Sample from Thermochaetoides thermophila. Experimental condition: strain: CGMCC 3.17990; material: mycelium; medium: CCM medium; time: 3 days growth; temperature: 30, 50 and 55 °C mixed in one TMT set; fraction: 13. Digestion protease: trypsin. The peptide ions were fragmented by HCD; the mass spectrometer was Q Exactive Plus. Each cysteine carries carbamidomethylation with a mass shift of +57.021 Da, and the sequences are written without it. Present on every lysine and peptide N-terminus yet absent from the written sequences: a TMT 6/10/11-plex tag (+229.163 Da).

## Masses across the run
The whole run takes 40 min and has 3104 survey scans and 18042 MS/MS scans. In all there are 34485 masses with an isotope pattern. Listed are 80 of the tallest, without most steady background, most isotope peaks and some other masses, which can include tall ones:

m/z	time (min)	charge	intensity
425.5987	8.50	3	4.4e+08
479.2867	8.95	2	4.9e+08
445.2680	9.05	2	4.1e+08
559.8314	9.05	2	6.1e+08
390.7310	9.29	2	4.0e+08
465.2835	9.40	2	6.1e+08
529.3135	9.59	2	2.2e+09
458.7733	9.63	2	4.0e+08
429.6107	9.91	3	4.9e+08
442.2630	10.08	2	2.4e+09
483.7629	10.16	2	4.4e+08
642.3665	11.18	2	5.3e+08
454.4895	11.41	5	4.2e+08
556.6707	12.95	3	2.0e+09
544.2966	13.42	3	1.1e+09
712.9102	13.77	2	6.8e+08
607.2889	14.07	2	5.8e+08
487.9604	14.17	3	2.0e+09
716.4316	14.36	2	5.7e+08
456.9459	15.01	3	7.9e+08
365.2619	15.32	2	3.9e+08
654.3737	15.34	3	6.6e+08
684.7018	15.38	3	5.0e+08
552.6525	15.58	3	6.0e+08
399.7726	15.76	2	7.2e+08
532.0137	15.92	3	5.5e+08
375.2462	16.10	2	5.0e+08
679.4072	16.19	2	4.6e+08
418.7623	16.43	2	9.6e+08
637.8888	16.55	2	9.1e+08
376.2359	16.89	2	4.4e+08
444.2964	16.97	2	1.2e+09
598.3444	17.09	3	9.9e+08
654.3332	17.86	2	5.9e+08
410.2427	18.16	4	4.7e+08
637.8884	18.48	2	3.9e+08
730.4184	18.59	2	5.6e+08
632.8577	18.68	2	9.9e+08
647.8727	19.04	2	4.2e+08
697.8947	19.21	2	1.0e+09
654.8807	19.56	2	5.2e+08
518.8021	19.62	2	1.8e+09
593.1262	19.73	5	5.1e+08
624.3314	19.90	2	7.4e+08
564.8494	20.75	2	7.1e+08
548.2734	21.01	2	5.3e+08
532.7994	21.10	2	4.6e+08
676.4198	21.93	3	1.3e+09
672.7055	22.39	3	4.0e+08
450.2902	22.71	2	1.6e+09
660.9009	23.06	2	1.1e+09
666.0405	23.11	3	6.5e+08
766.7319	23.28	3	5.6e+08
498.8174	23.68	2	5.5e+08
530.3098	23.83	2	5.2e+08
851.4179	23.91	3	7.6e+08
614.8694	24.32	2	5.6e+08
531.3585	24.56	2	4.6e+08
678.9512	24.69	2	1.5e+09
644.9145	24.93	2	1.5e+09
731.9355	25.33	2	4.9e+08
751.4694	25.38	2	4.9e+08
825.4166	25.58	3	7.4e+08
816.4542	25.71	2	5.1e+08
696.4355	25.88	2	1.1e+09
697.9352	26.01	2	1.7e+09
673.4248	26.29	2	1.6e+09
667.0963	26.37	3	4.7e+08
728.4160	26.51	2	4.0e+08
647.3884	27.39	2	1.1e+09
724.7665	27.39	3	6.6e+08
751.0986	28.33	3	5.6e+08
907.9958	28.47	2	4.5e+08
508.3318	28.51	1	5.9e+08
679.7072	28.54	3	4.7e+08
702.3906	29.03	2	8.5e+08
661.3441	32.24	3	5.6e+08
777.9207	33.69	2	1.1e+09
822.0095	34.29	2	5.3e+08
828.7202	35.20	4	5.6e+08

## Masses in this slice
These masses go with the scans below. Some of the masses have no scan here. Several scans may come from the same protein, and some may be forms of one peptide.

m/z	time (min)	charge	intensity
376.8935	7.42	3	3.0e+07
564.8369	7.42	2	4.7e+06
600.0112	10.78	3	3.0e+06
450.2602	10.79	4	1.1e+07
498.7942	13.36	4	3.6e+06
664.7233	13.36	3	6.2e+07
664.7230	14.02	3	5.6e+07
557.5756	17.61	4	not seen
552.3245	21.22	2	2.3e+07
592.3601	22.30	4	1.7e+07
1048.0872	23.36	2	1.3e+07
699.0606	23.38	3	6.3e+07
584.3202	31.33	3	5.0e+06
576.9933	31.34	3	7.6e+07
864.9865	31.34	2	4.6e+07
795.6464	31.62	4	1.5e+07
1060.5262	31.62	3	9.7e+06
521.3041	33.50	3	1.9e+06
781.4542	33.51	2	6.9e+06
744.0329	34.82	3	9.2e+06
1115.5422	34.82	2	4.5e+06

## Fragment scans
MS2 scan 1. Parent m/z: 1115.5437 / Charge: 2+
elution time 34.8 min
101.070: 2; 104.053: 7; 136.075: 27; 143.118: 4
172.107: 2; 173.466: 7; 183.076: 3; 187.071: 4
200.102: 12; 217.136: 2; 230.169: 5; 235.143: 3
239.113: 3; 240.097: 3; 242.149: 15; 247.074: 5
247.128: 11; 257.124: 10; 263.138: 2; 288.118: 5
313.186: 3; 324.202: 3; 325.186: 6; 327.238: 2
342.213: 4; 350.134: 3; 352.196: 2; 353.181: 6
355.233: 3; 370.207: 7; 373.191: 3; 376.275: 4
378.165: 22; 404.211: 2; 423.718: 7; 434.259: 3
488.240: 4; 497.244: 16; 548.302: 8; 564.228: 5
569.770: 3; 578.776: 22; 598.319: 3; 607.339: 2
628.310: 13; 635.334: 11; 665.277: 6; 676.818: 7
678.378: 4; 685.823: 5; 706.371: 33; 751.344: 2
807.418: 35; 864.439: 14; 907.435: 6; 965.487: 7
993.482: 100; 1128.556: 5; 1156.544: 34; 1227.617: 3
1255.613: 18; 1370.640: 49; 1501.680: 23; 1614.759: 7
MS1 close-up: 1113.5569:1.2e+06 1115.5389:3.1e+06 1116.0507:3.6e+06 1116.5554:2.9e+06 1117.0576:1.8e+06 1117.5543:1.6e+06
Matched peaks:
247.128 y2 +LD
434.259 b2 +GF
548.302 b3 +N
635.334 b4 +S
706.371 b5 +A
807.418 b6 +T
864.439 b7 +G
993.482 b8 +E
1156.544 b9 +Y
1255.613 b10 +V
1370.640 b11 +D
1501.680 b12 +M
1614.759 b13 +I
598.319 y6-H2O
607.339 a4
678.378 a5
965.487 a8
1128.556 a9
1227.617 a10
172.107 int(QA-CO)
187.071 int(GE)
200.102 int(QA)
235.143 int(YV-CO)
242.149 int(IQ)
247.074 int(DM)
257.124 int(QAG)
263.138 int(YV)
288.118 int(TGE)
313.186 int(IQA)
350.134 int(GEY)
355.233 int(AGIL)
370.207 int(IQAG)
373.191 int(MIQ)
378.165 int(YVD)
101.070 imm Q
104.053 imm M
136.075 imm Y
230.169 cleaved tag
Candidate peptides:
- GFNSATGEYVDMIQAGILD, near certain, 99%
Protein: Mitochondrial heat shock protein 60-like protein (CTHT_0006080, G0RYB3, Chaetomium thermophilum)

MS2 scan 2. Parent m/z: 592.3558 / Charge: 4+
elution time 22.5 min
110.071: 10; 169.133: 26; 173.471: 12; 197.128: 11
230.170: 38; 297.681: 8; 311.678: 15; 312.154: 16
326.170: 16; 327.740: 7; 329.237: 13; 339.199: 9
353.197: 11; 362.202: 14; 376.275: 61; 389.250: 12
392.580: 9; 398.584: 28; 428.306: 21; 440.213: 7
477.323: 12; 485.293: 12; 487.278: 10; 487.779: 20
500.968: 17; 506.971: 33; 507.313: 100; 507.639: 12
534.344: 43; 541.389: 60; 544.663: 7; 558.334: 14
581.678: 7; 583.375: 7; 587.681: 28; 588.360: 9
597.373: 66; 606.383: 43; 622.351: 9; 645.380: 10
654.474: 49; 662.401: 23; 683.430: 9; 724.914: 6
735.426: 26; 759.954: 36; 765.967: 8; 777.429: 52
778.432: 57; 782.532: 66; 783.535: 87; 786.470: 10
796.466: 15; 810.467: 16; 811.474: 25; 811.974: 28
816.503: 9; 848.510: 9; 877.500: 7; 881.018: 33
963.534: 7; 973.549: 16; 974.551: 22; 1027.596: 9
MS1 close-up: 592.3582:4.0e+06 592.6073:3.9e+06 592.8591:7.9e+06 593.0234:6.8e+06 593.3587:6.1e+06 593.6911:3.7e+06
Matched peaks:
376.275 y1 +K
507.313 y2 +M
606.383 y3 +V
735.426 y4 +E
848.510 y5 +I
963.534 y6 +D
765.967 y9^2+ +KPL
485.293 b3 +PTG
622.351 b4 +H
311.678 b4^2+
362.202 b5^2+ +T
597.373 b7^2+ +LK
398.584 b7^3+
759.954 b10^2+ +PLD
506.971 b10^3+
816.503 b11^2+ +I
544.663 b11^3+
881.018 b12^2+ +E
587.681 b12^3+
353.197 b5-H2O^2+
326.170 int(PLD)
683.430 int(KPLD)
110.071 imm H
230.170 cleaved tag
Candidate peptides:
- PTGHTLKPLDIEVMK, near certain, 99%
Protein: Putative GTP binding protein (CTHT_0061230, G0SF92, Chaetomium thermophilum)

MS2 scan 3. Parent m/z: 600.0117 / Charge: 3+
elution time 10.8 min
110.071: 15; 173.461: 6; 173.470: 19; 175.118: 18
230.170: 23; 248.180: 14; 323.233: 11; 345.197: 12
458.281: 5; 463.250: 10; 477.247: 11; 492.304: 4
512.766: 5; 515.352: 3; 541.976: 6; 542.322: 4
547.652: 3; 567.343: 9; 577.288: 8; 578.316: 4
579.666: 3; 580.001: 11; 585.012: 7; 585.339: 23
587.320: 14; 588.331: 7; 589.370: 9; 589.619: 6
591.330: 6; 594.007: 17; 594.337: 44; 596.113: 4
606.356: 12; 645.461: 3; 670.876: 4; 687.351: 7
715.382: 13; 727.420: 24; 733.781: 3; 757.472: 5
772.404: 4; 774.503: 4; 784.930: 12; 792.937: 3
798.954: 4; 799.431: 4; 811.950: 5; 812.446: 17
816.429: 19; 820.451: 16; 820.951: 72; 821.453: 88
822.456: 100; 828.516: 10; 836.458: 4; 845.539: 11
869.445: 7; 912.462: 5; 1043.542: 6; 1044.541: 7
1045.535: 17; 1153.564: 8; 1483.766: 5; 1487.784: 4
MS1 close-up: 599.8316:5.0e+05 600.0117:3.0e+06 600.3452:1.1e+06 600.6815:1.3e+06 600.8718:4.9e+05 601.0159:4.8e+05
Matched peaks:
175.118 y1 +R
645.461 y3 +IK
323.233 y3^2+
774.503 y4 +E
845.539 y5 +A
542.322 y7^2+ +TH
606.356 y8^2+ +Q
670.876 y9^2+ +E
727.420 y10^2+ +L
345.197 b1 +D
458.281 b2 +L
587.320 b3 +E
715.382 b4 +Q
816.429 b5 +T
477.247 b6^2+ +H
512.766 b7^2+ +A
1153.564 b8 +E
577.288 b8^2+
515.352 y2-NH3
757.472 y4-NH3
828.516 y5-NH3
594.007 p-H2O^3+
594.337 p-NH3^3+
110.071 imm H
230.170 cleaved tag
Candidate peptides:
- DLEQTHAEIKR, near certain, 99%
Protein: Putative GTP binding protein (CTHT_0061230, G0SF92, Chaetomium thermophilum)

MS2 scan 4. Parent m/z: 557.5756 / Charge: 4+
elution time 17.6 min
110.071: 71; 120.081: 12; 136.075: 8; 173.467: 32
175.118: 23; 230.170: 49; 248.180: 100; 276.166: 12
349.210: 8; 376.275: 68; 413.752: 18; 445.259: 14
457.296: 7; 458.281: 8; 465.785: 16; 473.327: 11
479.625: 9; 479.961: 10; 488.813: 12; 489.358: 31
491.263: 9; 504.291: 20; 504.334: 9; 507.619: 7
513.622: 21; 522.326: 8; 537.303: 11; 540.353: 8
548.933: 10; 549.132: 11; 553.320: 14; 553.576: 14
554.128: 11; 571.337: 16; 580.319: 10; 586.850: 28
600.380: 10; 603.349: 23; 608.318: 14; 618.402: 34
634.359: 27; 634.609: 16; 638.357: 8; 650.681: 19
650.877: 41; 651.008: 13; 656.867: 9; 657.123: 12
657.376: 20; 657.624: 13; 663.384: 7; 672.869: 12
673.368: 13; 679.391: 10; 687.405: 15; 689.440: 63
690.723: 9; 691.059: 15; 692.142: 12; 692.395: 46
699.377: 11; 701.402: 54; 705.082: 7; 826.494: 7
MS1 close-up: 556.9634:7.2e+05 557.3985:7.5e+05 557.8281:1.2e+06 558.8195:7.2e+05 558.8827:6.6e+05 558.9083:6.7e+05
Matched peaks:
376.275 y1 +K
489.358 y2 +I
618.402 y3 +E
689.440 y4 +A
826.494 y5 +H
413.752 y5^2+
458.281 b2 +LN[+0.9840]
465.785 b4^2+ +KD
522.326 b5^2+ +L
586.850 b6^2+ +E
650.877 b7^2+ +Q
701.402 b8^2+ +T
513.622 b9^3+ +H
537.303 b10^3+ +A
580.319 b11^3+ +E
692.395 b8-H2O^2+
553.320 p-NH3^4+
110.071 imm H
230.170 cleaved tag
553.576 p-NH3^4+ isotope
Candidate peptides:
- LN[+0.9840]KDLEQTHAEIK, very likely, 95%
Protein: Putative GTP binding protein (CTHT_0061230, G0SF92, Chaetomium thermophilum)

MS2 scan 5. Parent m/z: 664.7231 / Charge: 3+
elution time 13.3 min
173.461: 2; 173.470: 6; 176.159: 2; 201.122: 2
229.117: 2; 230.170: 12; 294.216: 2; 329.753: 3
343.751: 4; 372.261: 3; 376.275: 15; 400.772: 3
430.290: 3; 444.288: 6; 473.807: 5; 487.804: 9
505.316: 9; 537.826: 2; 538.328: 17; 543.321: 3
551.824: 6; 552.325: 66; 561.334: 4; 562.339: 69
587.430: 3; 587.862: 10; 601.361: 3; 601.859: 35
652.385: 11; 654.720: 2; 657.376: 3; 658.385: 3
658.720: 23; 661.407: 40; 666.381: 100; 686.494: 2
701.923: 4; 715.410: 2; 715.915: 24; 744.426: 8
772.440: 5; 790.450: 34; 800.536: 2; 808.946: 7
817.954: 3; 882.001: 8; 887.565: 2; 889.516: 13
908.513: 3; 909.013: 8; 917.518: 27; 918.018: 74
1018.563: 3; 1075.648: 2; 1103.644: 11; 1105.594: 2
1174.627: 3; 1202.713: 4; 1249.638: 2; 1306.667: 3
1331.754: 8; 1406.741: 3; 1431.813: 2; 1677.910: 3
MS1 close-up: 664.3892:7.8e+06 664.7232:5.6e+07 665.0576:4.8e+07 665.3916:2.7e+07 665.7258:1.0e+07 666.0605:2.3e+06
Matched peaks:
376.275 y1 +K
505.316 y2 +E
562.339 y3 +G
661.407 y4 +V
790.450 y5 +E
889.516 y6 +V
1018.563 y7 +E
1105.594 y8 +S
1249.638 y10 +GS
1306.667 y11 +G
587.430 b1 +K
294.216 b1^2+
686.494 b2 +V
343.751 b2^2+
372.261 b3^2+ +G
800.536 b4 +G
400.772 b4^2+
887.565 b5 +S
444.288 b5^2+
487.804 b6^2+ +S
1103.644 b7 +E
552.325 b7^2+
1202.713 b8 +V
601.859 b8^2+
1331.754 b9 +E
666.381 b9^2+
715.915 b10^2+ +V
744.426 b11^2+ +G
808.946 b12^2+ +E
772.440 y5-H2O
543.321 b7-H2O^2+
657.376 b9-H2O^2+
1075.648 a7
658.720 p-H2O^3+
201.122 int(EV-CO)
229.117 int(EV)
230.170 cleaved tag
Candidate peptides:
- KVGGSSEVEVGEK, near certain, 99%
Protein: Mitochondrial heat shock protein 60-like protein (CTHT_0006080, G0RYB3, Chaetomium thermophilum)

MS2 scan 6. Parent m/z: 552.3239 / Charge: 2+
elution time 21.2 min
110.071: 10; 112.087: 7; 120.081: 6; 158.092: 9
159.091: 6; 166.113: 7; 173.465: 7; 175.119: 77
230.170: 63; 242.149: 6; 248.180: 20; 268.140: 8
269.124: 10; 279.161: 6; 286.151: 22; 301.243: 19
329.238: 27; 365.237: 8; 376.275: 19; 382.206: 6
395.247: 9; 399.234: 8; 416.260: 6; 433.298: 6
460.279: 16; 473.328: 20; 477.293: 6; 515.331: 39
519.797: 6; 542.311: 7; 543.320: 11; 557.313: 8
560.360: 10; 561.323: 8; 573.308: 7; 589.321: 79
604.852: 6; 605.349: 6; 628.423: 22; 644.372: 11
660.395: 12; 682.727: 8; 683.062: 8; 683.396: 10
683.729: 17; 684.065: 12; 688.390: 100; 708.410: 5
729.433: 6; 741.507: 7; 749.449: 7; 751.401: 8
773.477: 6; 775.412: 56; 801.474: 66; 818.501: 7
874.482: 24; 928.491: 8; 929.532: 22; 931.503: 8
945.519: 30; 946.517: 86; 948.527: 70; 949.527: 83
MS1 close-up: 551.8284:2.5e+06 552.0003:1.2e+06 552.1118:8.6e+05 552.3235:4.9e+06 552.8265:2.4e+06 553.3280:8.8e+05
Matched peaks:
175.119 y1 +R
416.260 y3 +LQ
515.331 y4 +V
644.372 y5 +E
775.412 y6 +M
329.238 b1 +V
460.279 b2 +M
589.321 b3 +E
688.390 b4 +V
801.474 b5 +L
929.532 b6 +Q
158.092 y1-NH3
286.151 y2-NH3
399.234 y3-NH3
301.243 a1
561.323 a3
660.395 a4
773.477 a5
543.320 p-H2O^2+
242.149 int(LQ)
112.087 imm R-NH3
230.170 cleaved tag
Candidate peptides:
- VMEVLQR, near certain, 99%
Protein: Ubiquitin carboxyl-terminal hydrolase (CTHT_0067960, G0SGY0, Chaetomium thermophilum)

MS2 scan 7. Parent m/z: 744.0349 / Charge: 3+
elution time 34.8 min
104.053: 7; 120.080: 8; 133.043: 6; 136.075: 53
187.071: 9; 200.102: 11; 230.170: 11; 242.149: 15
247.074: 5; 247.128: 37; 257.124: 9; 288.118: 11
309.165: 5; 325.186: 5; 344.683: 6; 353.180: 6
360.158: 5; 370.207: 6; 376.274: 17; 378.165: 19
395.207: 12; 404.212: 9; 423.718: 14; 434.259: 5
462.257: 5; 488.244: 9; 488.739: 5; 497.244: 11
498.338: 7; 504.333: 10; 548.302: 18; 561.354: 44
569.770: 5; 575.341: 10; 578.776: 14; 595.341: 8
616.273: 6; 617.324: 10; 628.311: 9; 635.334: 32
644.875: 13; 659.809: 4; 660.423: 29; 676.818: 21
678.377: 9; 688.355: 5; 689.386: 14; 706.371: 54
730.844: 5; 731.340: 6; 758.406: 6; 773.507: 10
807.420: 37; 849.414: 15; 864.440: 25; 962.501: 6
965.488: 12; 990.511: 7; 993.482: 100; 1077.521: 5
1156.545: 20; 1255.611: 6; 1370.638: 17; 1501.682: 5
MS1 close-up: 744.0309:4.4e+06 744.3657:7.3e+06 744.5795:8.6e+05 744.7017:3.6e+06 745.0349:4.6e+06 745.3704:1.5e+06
The same neutral mass as scan 1, in a different charge state and at about the same time. Shared peaks include that scan's b6, b7, b8, b9, b10, b11, b12 and y2.
Matched peaks:
247.128 y2 +LD
434.259 b2 +GF
548.302 b3 +N
635.334 b4 +S
706.371 b5 +A
807.420 b6 +T
864.440 b7 +G
993.482 b8 +E
1156.545 b9 +Y
1255.611 b10 +V
1370.638 b11 +D
1501.682 b12 +M
617.324 b4-H2O
688.355 b5-H2O
678.377 a5
965.488 a8
187.071 int(GE)
200.102 int(QA)
242.149 int(IQ)
247.074 int(DM)
257.124 int(QAG)
288.118 int(TGE)
360.158 int(DMI)
370.207 int(IQAG)
378.165 int(YVD)
104.053 imm M
120.080 imm F
136.075 imm Y
230.170 cleaved tag
Candidate peptides:
- GFNSATGEYVDMIQAGILD, near certain, 99%
Protein: Mitochondrial heat shock protein 60-like protein (CTHT_0006080, G0RYB3, Chaetomium thermophilum)

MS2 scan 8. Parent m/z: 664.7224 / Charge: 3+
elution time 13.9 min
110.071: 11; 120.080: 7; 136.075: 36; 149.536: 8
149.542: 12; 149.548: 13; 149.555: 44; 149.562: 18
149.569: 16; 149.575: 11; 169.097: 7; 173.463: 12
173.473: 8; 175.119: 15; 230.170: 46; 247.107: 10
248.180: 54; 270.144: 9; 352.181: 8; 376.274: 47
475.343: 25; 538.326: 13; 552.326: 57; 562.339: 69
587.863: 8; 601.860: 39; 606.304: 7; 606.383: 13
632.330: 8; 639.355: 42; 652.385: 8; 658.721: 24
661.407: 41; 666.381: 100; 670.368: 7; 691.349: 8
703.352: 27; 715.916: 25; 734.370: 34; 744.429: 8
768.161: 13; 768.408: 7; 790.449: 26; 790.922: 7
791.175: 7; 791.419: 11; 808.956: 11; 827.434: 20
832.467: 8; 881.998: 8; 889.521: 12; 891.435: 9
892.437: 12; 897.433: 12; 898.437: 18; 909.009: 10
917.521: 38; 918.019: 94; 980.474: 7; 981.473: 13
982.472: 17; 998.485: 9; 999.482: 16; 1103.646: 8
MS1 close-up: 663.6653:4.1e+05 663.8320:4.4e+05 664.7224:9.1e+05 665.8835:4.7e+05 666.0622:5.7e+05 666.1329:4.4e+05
Same precursor as scan 5. The peaks in common include scan 5's b9^2+, b10^2+, b11^2+, y1, y3, y4, y5 and y6.
Matched peaks:
376.274 y1 +K
562.339 y3 +GE
661.407 y4 +V
790.449 y5 +E
889.521 y6 +V
1103.646 b7
552.326 b7^2+
601.860 b8^2+ +V
666.381 b9^2+ +E
715.916 b10^2+ +V
744.429 b11^2+ +G
658.721 p-H2O^3+
230.170 cleaved tag
Candidate peptides:
- KVGGSSEVEVGEK, near certain, 99%
Protein: Mitochondrial heat shock protein 60-like protein (CTHT_0006080, G0RYB3, Chaetomium thermophilum)

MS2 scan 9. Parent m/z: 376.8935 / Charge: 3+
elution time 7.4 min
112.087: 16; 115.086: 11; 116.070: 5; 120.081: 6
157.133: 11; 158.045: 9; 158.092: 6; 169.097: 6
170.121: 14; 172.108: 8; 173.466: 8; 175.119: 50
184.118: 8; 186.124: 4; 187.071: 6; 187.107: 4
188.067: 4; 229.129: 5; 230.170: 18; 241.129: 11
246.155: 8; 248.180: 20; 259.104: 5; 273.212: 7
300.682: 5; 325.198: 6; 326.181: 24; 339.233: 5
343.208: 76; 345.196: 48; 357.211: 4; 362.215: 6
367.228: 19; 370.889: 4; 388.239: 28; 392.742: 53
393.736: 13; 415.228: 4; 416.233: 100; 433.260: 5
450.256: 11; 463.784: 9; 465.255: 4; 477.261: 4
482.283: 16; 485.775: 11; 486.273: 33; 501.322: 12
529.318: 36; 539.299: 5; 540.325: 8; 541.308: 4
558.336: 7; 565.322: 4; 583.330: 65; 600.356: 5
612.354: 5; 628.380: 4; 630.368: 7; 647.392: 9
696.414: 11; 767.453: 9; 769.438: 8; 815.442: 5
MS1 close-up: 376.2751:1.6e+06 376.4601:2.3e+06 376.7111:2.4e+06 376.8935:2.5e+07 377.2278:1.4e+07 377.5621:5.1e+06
Matched peaks:
175.119 y1 +R
246.155 y2 +A
343.208 y3 +P
172.108 y3^2+
600.356 y5 +TR
300.682 y5^2+
392.742 y7^2+ +AI
345.196 b1 +N[+0.9840]
416.233 b2 +A
529.318 b3 +I
630.368 b4 +T
393.736 b5^2+ +R
158.092 y1-NH3
229.129 y2-NH3
325.198 y3-H2O
326.181 y3-NH3
482.283 y4-NH3
583.330 y5-NH3
696.414 y6-NH3
767.453 y7-NH3
612.354 b4-H2O
769.438 b5-NH3
433.260 b6-H2O^2+
388.239 a2
501.322 a3
370.889 p-H2O^3+
169.097 int(PA)
112.087 imm R-NH3
230.170 cleaved tag
Candidate peptides:
- N[+0.9840]AITRPAR, near certain, 99%
Protein: Mitochondrial heat shock protein 60-like protein (CTHT_0006080, G0RYB3, Chaetomium thermophilum)

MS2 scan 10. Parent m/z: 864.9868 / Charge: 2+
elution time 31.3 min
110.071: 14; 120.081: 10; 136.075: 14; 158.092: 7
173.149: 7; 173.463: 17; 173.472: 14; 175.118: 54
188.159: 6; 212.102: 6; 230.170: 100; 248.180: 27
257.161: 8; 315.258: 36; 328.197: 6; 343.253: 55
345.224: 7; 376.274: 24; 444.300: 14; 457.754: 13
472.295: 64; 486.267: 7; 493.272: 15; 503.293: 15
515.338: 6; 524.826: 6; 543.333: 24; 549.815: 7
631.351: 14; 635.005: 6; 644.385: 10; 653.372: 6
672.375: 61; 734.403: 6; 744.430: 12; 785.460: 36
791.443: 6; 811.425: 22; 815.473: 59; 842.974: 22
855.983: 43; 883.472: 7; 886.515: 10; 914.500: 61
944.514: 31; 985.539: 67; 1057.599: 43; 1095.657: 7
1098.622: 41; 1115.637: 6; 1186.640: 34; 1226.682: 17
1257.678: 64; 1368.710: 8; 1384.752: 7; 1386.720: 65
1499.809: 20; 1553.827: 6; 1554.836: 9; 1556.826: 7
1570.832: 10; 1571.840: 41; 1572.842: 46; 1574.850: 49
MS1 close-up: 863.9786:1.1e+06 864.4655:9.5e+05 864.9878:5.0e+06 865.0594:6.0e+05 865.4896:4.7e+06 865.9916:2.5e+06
Matched peaks:
175.118 y1 +R
345.224 y3 +AV
503.293 y5 +GT
631.351 y6 +Q
744.430 y7 +L
815.473 y8 +A
944.514 y9 +E
1057.599 y10 +L
1186.640 y11 +E
1257.678 y12 +A
1386.720 y13 +E
343.253 b1 +L
472.295 b2 +E
543.333 b3 +A
672.375 b4 +E
785.460 b5 +L
914.500 b6 +E
985.539 b7 +A
1098.622 b8 +L
1226.682 b9 +Q
1384.752 b11 +GT
158.092 y1-NH3
257.161 y2-NH3
328.197 y3-NH3
486.267 y5-NH3
1368.710 y13-H2O
315.258 a1
444.300 a2
515.338 a3
644.385 a4
855.983 p-H2O^2+
230.170 cleaved tag
Candidate peptides:
- LEAELEALQGTAVR, near certain, 99%
Protein: Putative GTP binding protein (CTHT_0061230, G0SF92, Chaetomium thermophilum)

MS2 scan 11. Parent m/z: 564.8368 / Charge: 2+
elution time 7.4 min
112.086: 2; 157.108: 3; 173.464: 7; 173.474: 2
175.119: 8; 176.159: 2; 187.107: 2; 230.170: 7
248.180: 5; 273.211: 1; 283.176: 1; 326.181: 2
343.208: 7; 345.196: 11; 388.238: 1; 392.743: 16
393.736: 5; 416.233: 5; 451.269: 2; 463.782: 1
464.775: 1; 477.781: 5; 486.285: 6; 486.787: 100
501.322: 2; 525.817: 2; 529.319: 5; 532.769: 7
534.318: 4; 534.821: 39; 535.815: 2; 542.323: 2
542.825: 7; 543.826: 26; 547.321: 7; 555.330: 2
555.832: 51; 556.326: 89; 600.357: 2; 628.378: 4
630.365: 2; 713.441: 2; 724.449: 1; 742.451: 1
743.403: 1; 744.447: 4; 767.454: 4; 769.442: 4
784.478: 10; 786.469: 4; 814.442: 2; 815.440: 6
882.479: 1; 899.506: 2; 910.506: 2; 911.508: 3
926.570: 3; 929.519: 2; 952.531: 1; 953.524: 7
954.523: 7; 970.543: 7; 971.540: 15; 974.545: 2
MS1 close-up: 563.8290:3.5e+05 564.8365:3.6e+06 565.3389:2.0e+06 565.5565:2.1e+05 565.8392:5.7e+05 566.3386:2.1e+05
The same neutral mass as scan 9, in a different charge state and at about the same time. Recurring here: scan 9's b2, b3, b4, b5^2+, y1, y3, y5 and y7^2+.
Matched peaks:
175.119 y1 +R
343.208 y3 +PA
600.357 y5 +TR
713.441 y6 +I
784.478 y7 +A
392.743 y7^2+
345.196 b1 +N[+0.9840]
416.233 b2 +A
529.319 b3 +I
630.365 b4 +T
786.469 b5 +R
393.736 b5^2+
477.781 b7^2+ +PA
157.108 y1-H2O
326.181 y3-NH3
767.454 y7-NH3
769.442 b5-NH3
388.238 a2
501.322 a3
555.832 p-H2O^2+
556.326 p-NH3^2+
112.086 imm R-NH3
230.170 cleaved tag
Candidate peptides:
- N[+0.9840]AITRPAR, near certain, 99%
Protein: Mitochondrial heat shock protein 60-like protein (CTHT_0006080, G0RYB3, Chaetomium thermophilum)

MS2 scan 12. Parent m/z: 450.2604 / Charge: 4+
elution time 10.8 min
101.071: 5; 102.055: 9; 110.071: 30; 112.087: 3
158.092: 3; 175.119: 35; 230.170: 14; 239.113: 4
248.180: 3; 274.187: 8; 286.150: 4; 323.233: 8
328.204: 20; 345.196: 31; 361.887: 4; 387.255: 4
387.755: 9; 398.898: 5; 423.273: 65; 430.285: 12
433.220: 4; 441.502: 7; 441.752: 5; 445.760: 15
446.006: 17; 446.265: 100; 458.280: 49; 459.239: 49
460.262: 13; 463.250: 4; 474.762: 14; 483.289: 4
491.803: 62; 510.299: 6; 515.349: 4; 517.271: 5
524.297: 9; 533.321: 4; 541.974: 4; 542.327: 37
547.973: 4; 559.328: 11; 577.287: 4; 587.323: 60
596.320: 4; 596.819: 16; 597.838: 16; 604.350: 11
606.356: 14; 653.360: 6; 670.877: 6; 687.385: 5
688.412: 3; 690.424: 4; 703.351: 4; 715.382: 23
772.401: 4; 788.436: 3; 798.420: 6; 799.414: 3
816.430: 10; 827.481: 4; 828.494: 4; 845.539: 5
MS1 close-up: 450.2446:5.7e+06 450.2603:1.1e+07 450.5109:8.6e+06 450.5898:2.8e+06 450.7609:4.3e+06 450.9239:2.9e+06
Same neutral mass as scan 3, at another charge and at about the same time. Shared peaks include scan 3's b5, b8^2+, y1, y3^2+, y5, y7^2+, y8^2+ and y9^2+.
Matched peaks:
175.119 y1 +R
323.233 y3^2+ +IK
387.755 y4^2+ +E
845.539 y5 +A
423.273 y5^2+
491.803 y6^2+ +H
328.204 y6^3+
542.327 y7^2+ +T
361.887 y7^3+
606.356 y8^2+ +Q
670.877 y9^2+ +E
345.196 b1 +D
458.280 b2 +L
587.323 b3 +E
715.382 b4 +Q
816.430 b5 +T
577.287 b8^2+ +HAE
541.974 b10^3+ +IK
158.092 y1-NH3
515.349 y2-NH3
483.289 y6-NH3^2+
533.321 y7-H2O^2+
597.838 y8-NH3^2+
798.420 b5-H2O
430.285 a2
559.328 a3
687.385 a4
788.436 a5
445.760 p-H2O^4+
446.006 p-NH3^4+
239.113 int(TH)
101.071 imm Q
102.055 imm E
110.071 imm H
112.087 imm R-NH3
230.170 cleaved tag
Candidate peptides:
- DLEQTHAEIKR, near certain, 99%
Protein: Putative GTP binding protein (CTHT_0061230, G0SF92, Chaetomium thermophilum)

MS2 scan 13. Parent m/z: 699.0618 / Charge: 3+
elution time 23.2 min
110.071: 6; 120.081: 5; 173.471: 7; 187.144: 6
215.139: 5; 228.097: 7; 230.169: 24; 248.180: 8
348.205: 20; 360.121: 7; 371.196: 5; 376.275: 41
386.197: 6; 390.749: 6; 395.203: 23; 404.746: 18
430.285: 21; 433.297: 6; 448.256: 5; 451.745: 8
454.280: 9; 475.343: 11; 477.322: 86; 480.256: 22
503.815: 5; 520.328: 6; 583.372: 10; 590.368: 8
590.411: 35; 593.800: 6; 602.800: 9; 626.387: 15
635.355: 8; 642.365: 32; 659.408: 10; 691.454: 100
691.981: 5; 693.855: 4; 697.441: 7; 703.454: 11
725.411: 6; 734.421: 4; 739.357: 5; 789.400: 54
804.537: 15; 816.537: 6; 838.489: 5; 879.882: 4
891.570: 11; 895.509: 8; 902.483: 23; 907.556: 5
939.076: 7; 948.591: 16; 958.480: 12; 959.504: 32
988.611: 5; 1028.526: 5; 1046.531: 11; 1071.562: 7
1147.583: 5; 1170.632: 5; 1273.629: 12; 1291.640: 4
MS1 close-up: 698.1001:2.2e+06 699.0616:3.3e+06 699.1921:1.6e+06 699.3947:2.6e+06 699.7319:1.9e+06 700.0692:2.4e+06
Matched peaks:
376.275 y1 +K
477.322 y2 +T
590.411 y3 +I
691.454 y4 +T
804.537 y5 +I
891.570 y6 +S
948.591 y7 +G
430.285 b2 +VT
642.365 b4 +PD
789.400 b5 +M[+15.9949]
902.483 b6 +L
959.504 b7 +G
1046.531 b8 +S
1147.583 b9 +T
1291.640 b11 +GS
838.489 b6-CH4SO
895.509 b7-CH4SO
1028.526 b8-H2O
1273.629 b11-H2O
187.144 int(IT-CO)
215.139 int(IT)
360.121 int(PDM[+15.9949])
230.169 cleaved tag
Candidate peptides:
- VTPDM[+15.9949]LGSTGSITITK, near certain, 99%
Protein: Mitochondrial heat shock protein 60-like protein (CTHT_0006080, G0RYB3, Chaetomium thermophilum)

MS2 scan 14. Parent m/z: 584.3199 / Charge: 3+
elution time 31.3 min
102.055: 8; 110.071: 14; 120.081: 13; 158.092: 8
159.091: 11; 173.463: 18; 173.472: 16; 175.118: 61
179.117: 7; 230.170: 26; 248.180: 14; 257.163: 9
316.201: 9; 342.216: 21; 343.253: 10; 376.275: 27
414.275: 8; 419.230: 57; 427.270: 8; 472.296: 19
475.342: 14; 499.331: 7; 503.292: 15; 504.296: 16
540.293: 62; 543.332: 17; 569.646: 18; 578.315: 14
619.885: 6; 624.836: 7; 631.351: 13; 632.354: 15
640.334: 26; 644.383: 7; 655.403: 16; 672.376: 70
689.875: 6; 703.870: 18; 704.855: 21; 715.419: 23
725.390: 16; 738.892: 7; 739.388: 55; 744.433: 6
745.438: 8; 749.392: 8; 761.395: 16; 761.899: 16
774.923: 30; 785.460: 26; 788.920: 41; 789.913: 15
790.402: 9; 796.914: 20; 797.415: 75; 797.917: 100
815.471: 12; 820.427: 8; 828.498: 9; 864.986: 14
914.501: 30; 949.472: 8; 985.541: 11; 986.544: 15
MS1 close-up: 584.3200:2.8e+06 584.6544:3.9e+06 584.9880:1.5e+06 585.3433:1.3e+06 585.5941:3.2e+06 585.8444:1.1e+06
Against scan 10, the neutral mass is about 21.98 Da heavier. Recurring here: scan 10's b3, b4, b5, y1, y5, y6, y7 and y8.
Matched peaks:
175.118 y1 +R
503.292 y5
631.351 y6 +Q
744.433 y7 +L
815.471 y8 +A
540.293 y10^2+ +LE[+21.9819]
640.334 y12^2+ +AE
704.855 y13^2+ +E
343.253 b1 +L
472.296 b2 +E
543.332 b3 +A
672.376 b4 +E
785.460 b5 +L
158.092 y1-NH3
257.163 y2-NH3
949.472 y9-NH3
644.383 a4
578.315 p-H2O^3+
102.055 imm E
230.170 cleaved tag
Candidate peptides:
- LEAELEALQGTAVR with a sodium ion in place of a proton (+21.982 Da); the site is not settled, very likely, 90%
Protein: Putative GTP binding protein (CTHT_0061230, G0SF92, Chaetomium thermophilum)

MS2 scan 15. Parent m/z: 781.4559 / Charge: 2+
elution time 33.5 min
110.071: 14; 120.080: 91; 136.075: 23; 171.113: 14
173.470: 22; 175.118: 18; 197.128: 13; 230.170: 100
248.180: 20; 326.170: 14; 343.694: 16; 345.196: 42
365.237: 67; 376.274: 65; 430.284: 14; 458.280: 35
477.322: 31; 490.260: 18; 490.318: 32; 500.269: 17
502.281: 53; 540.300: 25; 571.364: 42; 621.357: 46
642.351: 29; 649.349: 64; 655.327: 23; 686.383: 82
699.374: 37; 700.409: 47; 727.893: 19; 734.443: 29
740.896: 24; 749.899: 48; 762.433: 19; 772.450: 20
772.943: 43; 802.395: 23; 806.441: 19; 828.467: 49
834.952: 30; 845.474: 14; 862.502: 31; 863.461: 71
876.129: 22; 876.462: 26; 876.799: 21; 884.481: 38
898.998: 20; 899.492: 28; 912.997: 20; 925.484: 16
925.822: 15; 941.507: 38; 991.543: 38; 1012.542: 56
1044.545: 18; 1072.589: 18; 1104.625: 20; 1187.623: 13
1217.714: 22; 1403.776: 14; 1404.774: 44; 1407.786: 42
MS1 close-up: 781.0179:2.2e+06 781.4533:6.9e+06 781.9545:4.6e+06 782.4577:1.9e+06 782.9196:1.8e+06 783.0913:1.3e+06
Matched peaks:
376.274 y1 +K
490.318 y2 +N
621.357 y3 +M
734.443 y4 +L
862.502 y5 +Q
991.543 y6 +E
1104.625 y7 +L
1217.714 y8 +L
345.196 b1 +D
458.280 b2 +L
571.364 b3 +L
700.409 b4 +E
828.467 b5 +Q
1072.589 b7 +LM
845.474 y5-NH3
430.284 a2
772.450 p-H2O^2+
772.943 p-NH3^2+
230.170 cleaved tag
Candidate peptides:
- DLLEQLMNK, near certain, 99%
Protein: Uncharacterized protein (CTHT_0061040, G0SF73, Chaetomium thermophilum)

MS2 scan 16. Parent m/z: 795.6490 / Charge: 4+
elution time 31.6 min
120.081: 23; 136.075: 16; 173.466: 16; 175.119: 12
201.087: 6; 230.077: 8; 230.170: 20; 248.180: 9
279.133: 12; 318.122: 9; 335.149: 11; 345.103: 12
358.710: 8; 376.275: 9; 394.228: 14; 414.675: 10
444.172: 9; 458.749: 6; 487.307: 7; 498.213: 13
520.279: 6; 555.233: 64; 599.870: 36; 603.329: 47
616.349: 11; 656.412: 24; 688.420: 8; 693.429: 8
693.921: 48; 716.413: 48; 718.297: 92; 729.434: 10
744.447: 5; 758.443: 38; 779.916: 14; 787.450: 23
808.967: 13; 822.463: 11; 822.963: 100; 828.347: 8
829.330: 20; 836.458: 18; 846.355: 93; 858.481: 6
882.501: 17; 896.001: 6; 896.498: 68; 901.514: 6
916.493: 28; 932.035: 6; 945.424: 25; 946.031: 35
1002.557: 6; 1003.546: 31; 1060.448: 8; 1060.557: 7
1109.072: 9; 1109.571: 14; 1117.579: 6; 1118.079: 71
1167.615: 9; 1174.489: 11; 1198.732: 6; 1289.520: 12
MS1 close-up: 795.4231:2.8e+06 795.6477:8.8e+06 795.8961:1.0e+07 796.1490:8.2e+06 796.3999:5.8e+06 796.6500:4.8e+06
Matched peaks:
175.119 y1 +R
335.149 y2 +C
498.213 y3 +Y
555.233 y4 +G
718.297 y5 +Y
846.355 y6 +Q
945.424 y7 +V
1060.448 y8 +D
1174.489 y9 +N
1289.520 y10 +D
603.329 b5
716.413 b6 +L
787.450 b7 +A
916.493 b8 +E
693.921 b10^2+ +LK
758.443 b11^2+ +E
822.963 b12^2+ +E
896.498 b13^2+ +F
946.031 b14^2+ +V
1003.546 b15^2+ +D
1060.557 b16^2+ +N
1118.079 b17^2+ +D
1167.615 b18^2+ +V
318.122 y2-NH3
829.330 y6-NH3
1109.072 b17-H2O^2+
1109.571 b17-NH3^2+
688.420 a6
201.087 int(AE)
230.077 int(DN)
345.103 int(DND)
444.172 int(VDND)
487.307 int(KE)
616.349 int(KEE)
729.434 int(ELKE)
120.081 imm F
136.075 imm Y
230.170 cleaved tag
Candidate peptides:
- TGTGGLAELKEEFVDNDVQYGYCR, near certain, 99%
Protein: Putative actin binding protein (CTHT_0010480, G0S0L9, Chaetomium thermophilum)

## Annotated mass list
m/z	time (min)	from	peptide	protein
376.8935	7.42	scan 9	N[+0.9840]AITRPAR	Mitochondrial heat shock protein 60-like protein (G0RYB3)
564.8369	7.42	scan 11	N[+0.9840]AITRPAR	Mitochondrial heat shock protein 60-like protein (G0RYB3)
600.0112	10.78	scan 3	DLEQTHAEIKR	Putative GTP binding protein (G0SF92)
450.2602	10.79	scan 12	DLEQTHAEIKR	Putative GTP binding protein (G0SF92)
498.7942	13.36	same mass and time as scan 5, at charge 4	KVGGSSEVEVGEK	Mitochondrial heat shock protein 60-like protein (G0RYB3)
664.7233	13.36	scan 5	KVGGSSEVEVGEK	Mitochondrial heat shock protein 60-like protein (G0RYB3)
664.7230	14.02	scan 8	KVGGSSEVEVGEK	Mitochondrial heat shock protein 60-like protein (G0RYB3)
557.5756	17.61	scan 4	LN[+0.9840]KDLEQTHAEIK	Putative GTP binding protein (G0SF92)
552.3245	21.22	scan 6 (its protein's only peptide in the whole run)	VMEVLQR	Ubiquitin carboxyl-terminal hydrolase (G0SGY0) (rests on one peptide)
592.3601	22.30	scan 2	PTGHTLKPLDIEVMK	Putative GTP binding protein (G0SF92)
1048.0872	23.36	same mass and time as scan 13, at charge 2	VTPDM[+15.9949]LGSTGSITITK	Mitochondrial heat shock protein 60-like protein (G0RYB3)
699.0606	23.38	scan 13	VTPDM[+15.9949]LGSTGSITITK	Mitochondrial heat shock protein 60-like protein (G0RYB3)
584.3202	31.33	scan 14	LEAELEALQGTAVR with a sodium ion in place of a proton (+21.982 Da) (unlocalised)	Putative GTP binding protein (G0SF92)
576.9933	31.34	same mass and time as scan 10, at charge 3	LEAELEALQGTAVR	Putative GTP binding protein (G0SF92)
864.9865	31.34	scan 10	LEAELEALQGTAVR	Putative GTP binding protein (G0SF92)
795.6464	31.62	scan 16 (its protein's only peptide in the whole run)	TGTGGLAELKEEFVDNDVQYGYCR	Putative actin binding protein (G0S0L9) (rests on one peptide)
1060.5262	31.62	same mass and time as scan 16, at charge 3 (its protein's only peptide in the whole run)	TGTGGLAELKEEFVDNDVQYGYCR	Putative actin binding protein (G0S0L9) (rests on one peptide)
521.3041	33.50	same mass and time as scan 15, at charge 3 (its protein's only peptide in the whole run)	DLLEQLMNK	Uncharacterized protein (G0SF73) (rests on one peptide)
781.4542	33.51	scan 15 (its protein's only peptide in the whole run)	DLLEQLMNK	Uncharacterized protein (G0SF73) (rests on one peptide)
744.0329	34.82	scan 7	GFNSATGEYVDMIQAGILD	Mitochondrial heat shock protein 60-like protein (G0RYB3)
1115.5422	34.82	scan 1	GFNSATGEYVDMIQAGILD	Mitochondrial heat shock protein 60-like protein (G0RYB3)

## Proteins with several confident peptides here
- Scans 1, 5, 7, 8, 9, 11 and 13: 4 peptides of Mitochondrial heat shock protein 60-like protein (CTHT_0006080, G0RYB3, Chaetomium thermophilum). These scans cover residues 338-353, 407-419, 473-480 and 508-526 of its 575 residues.
- Scans 2, 3, 4, 10, 12 and 14: 4 peptides of Putative GTP binding protein (CTHT_0061230, G0SF92, Chaetomium thermophilum). These scans cover residues 150-164 and 353-380 of its 385 residues.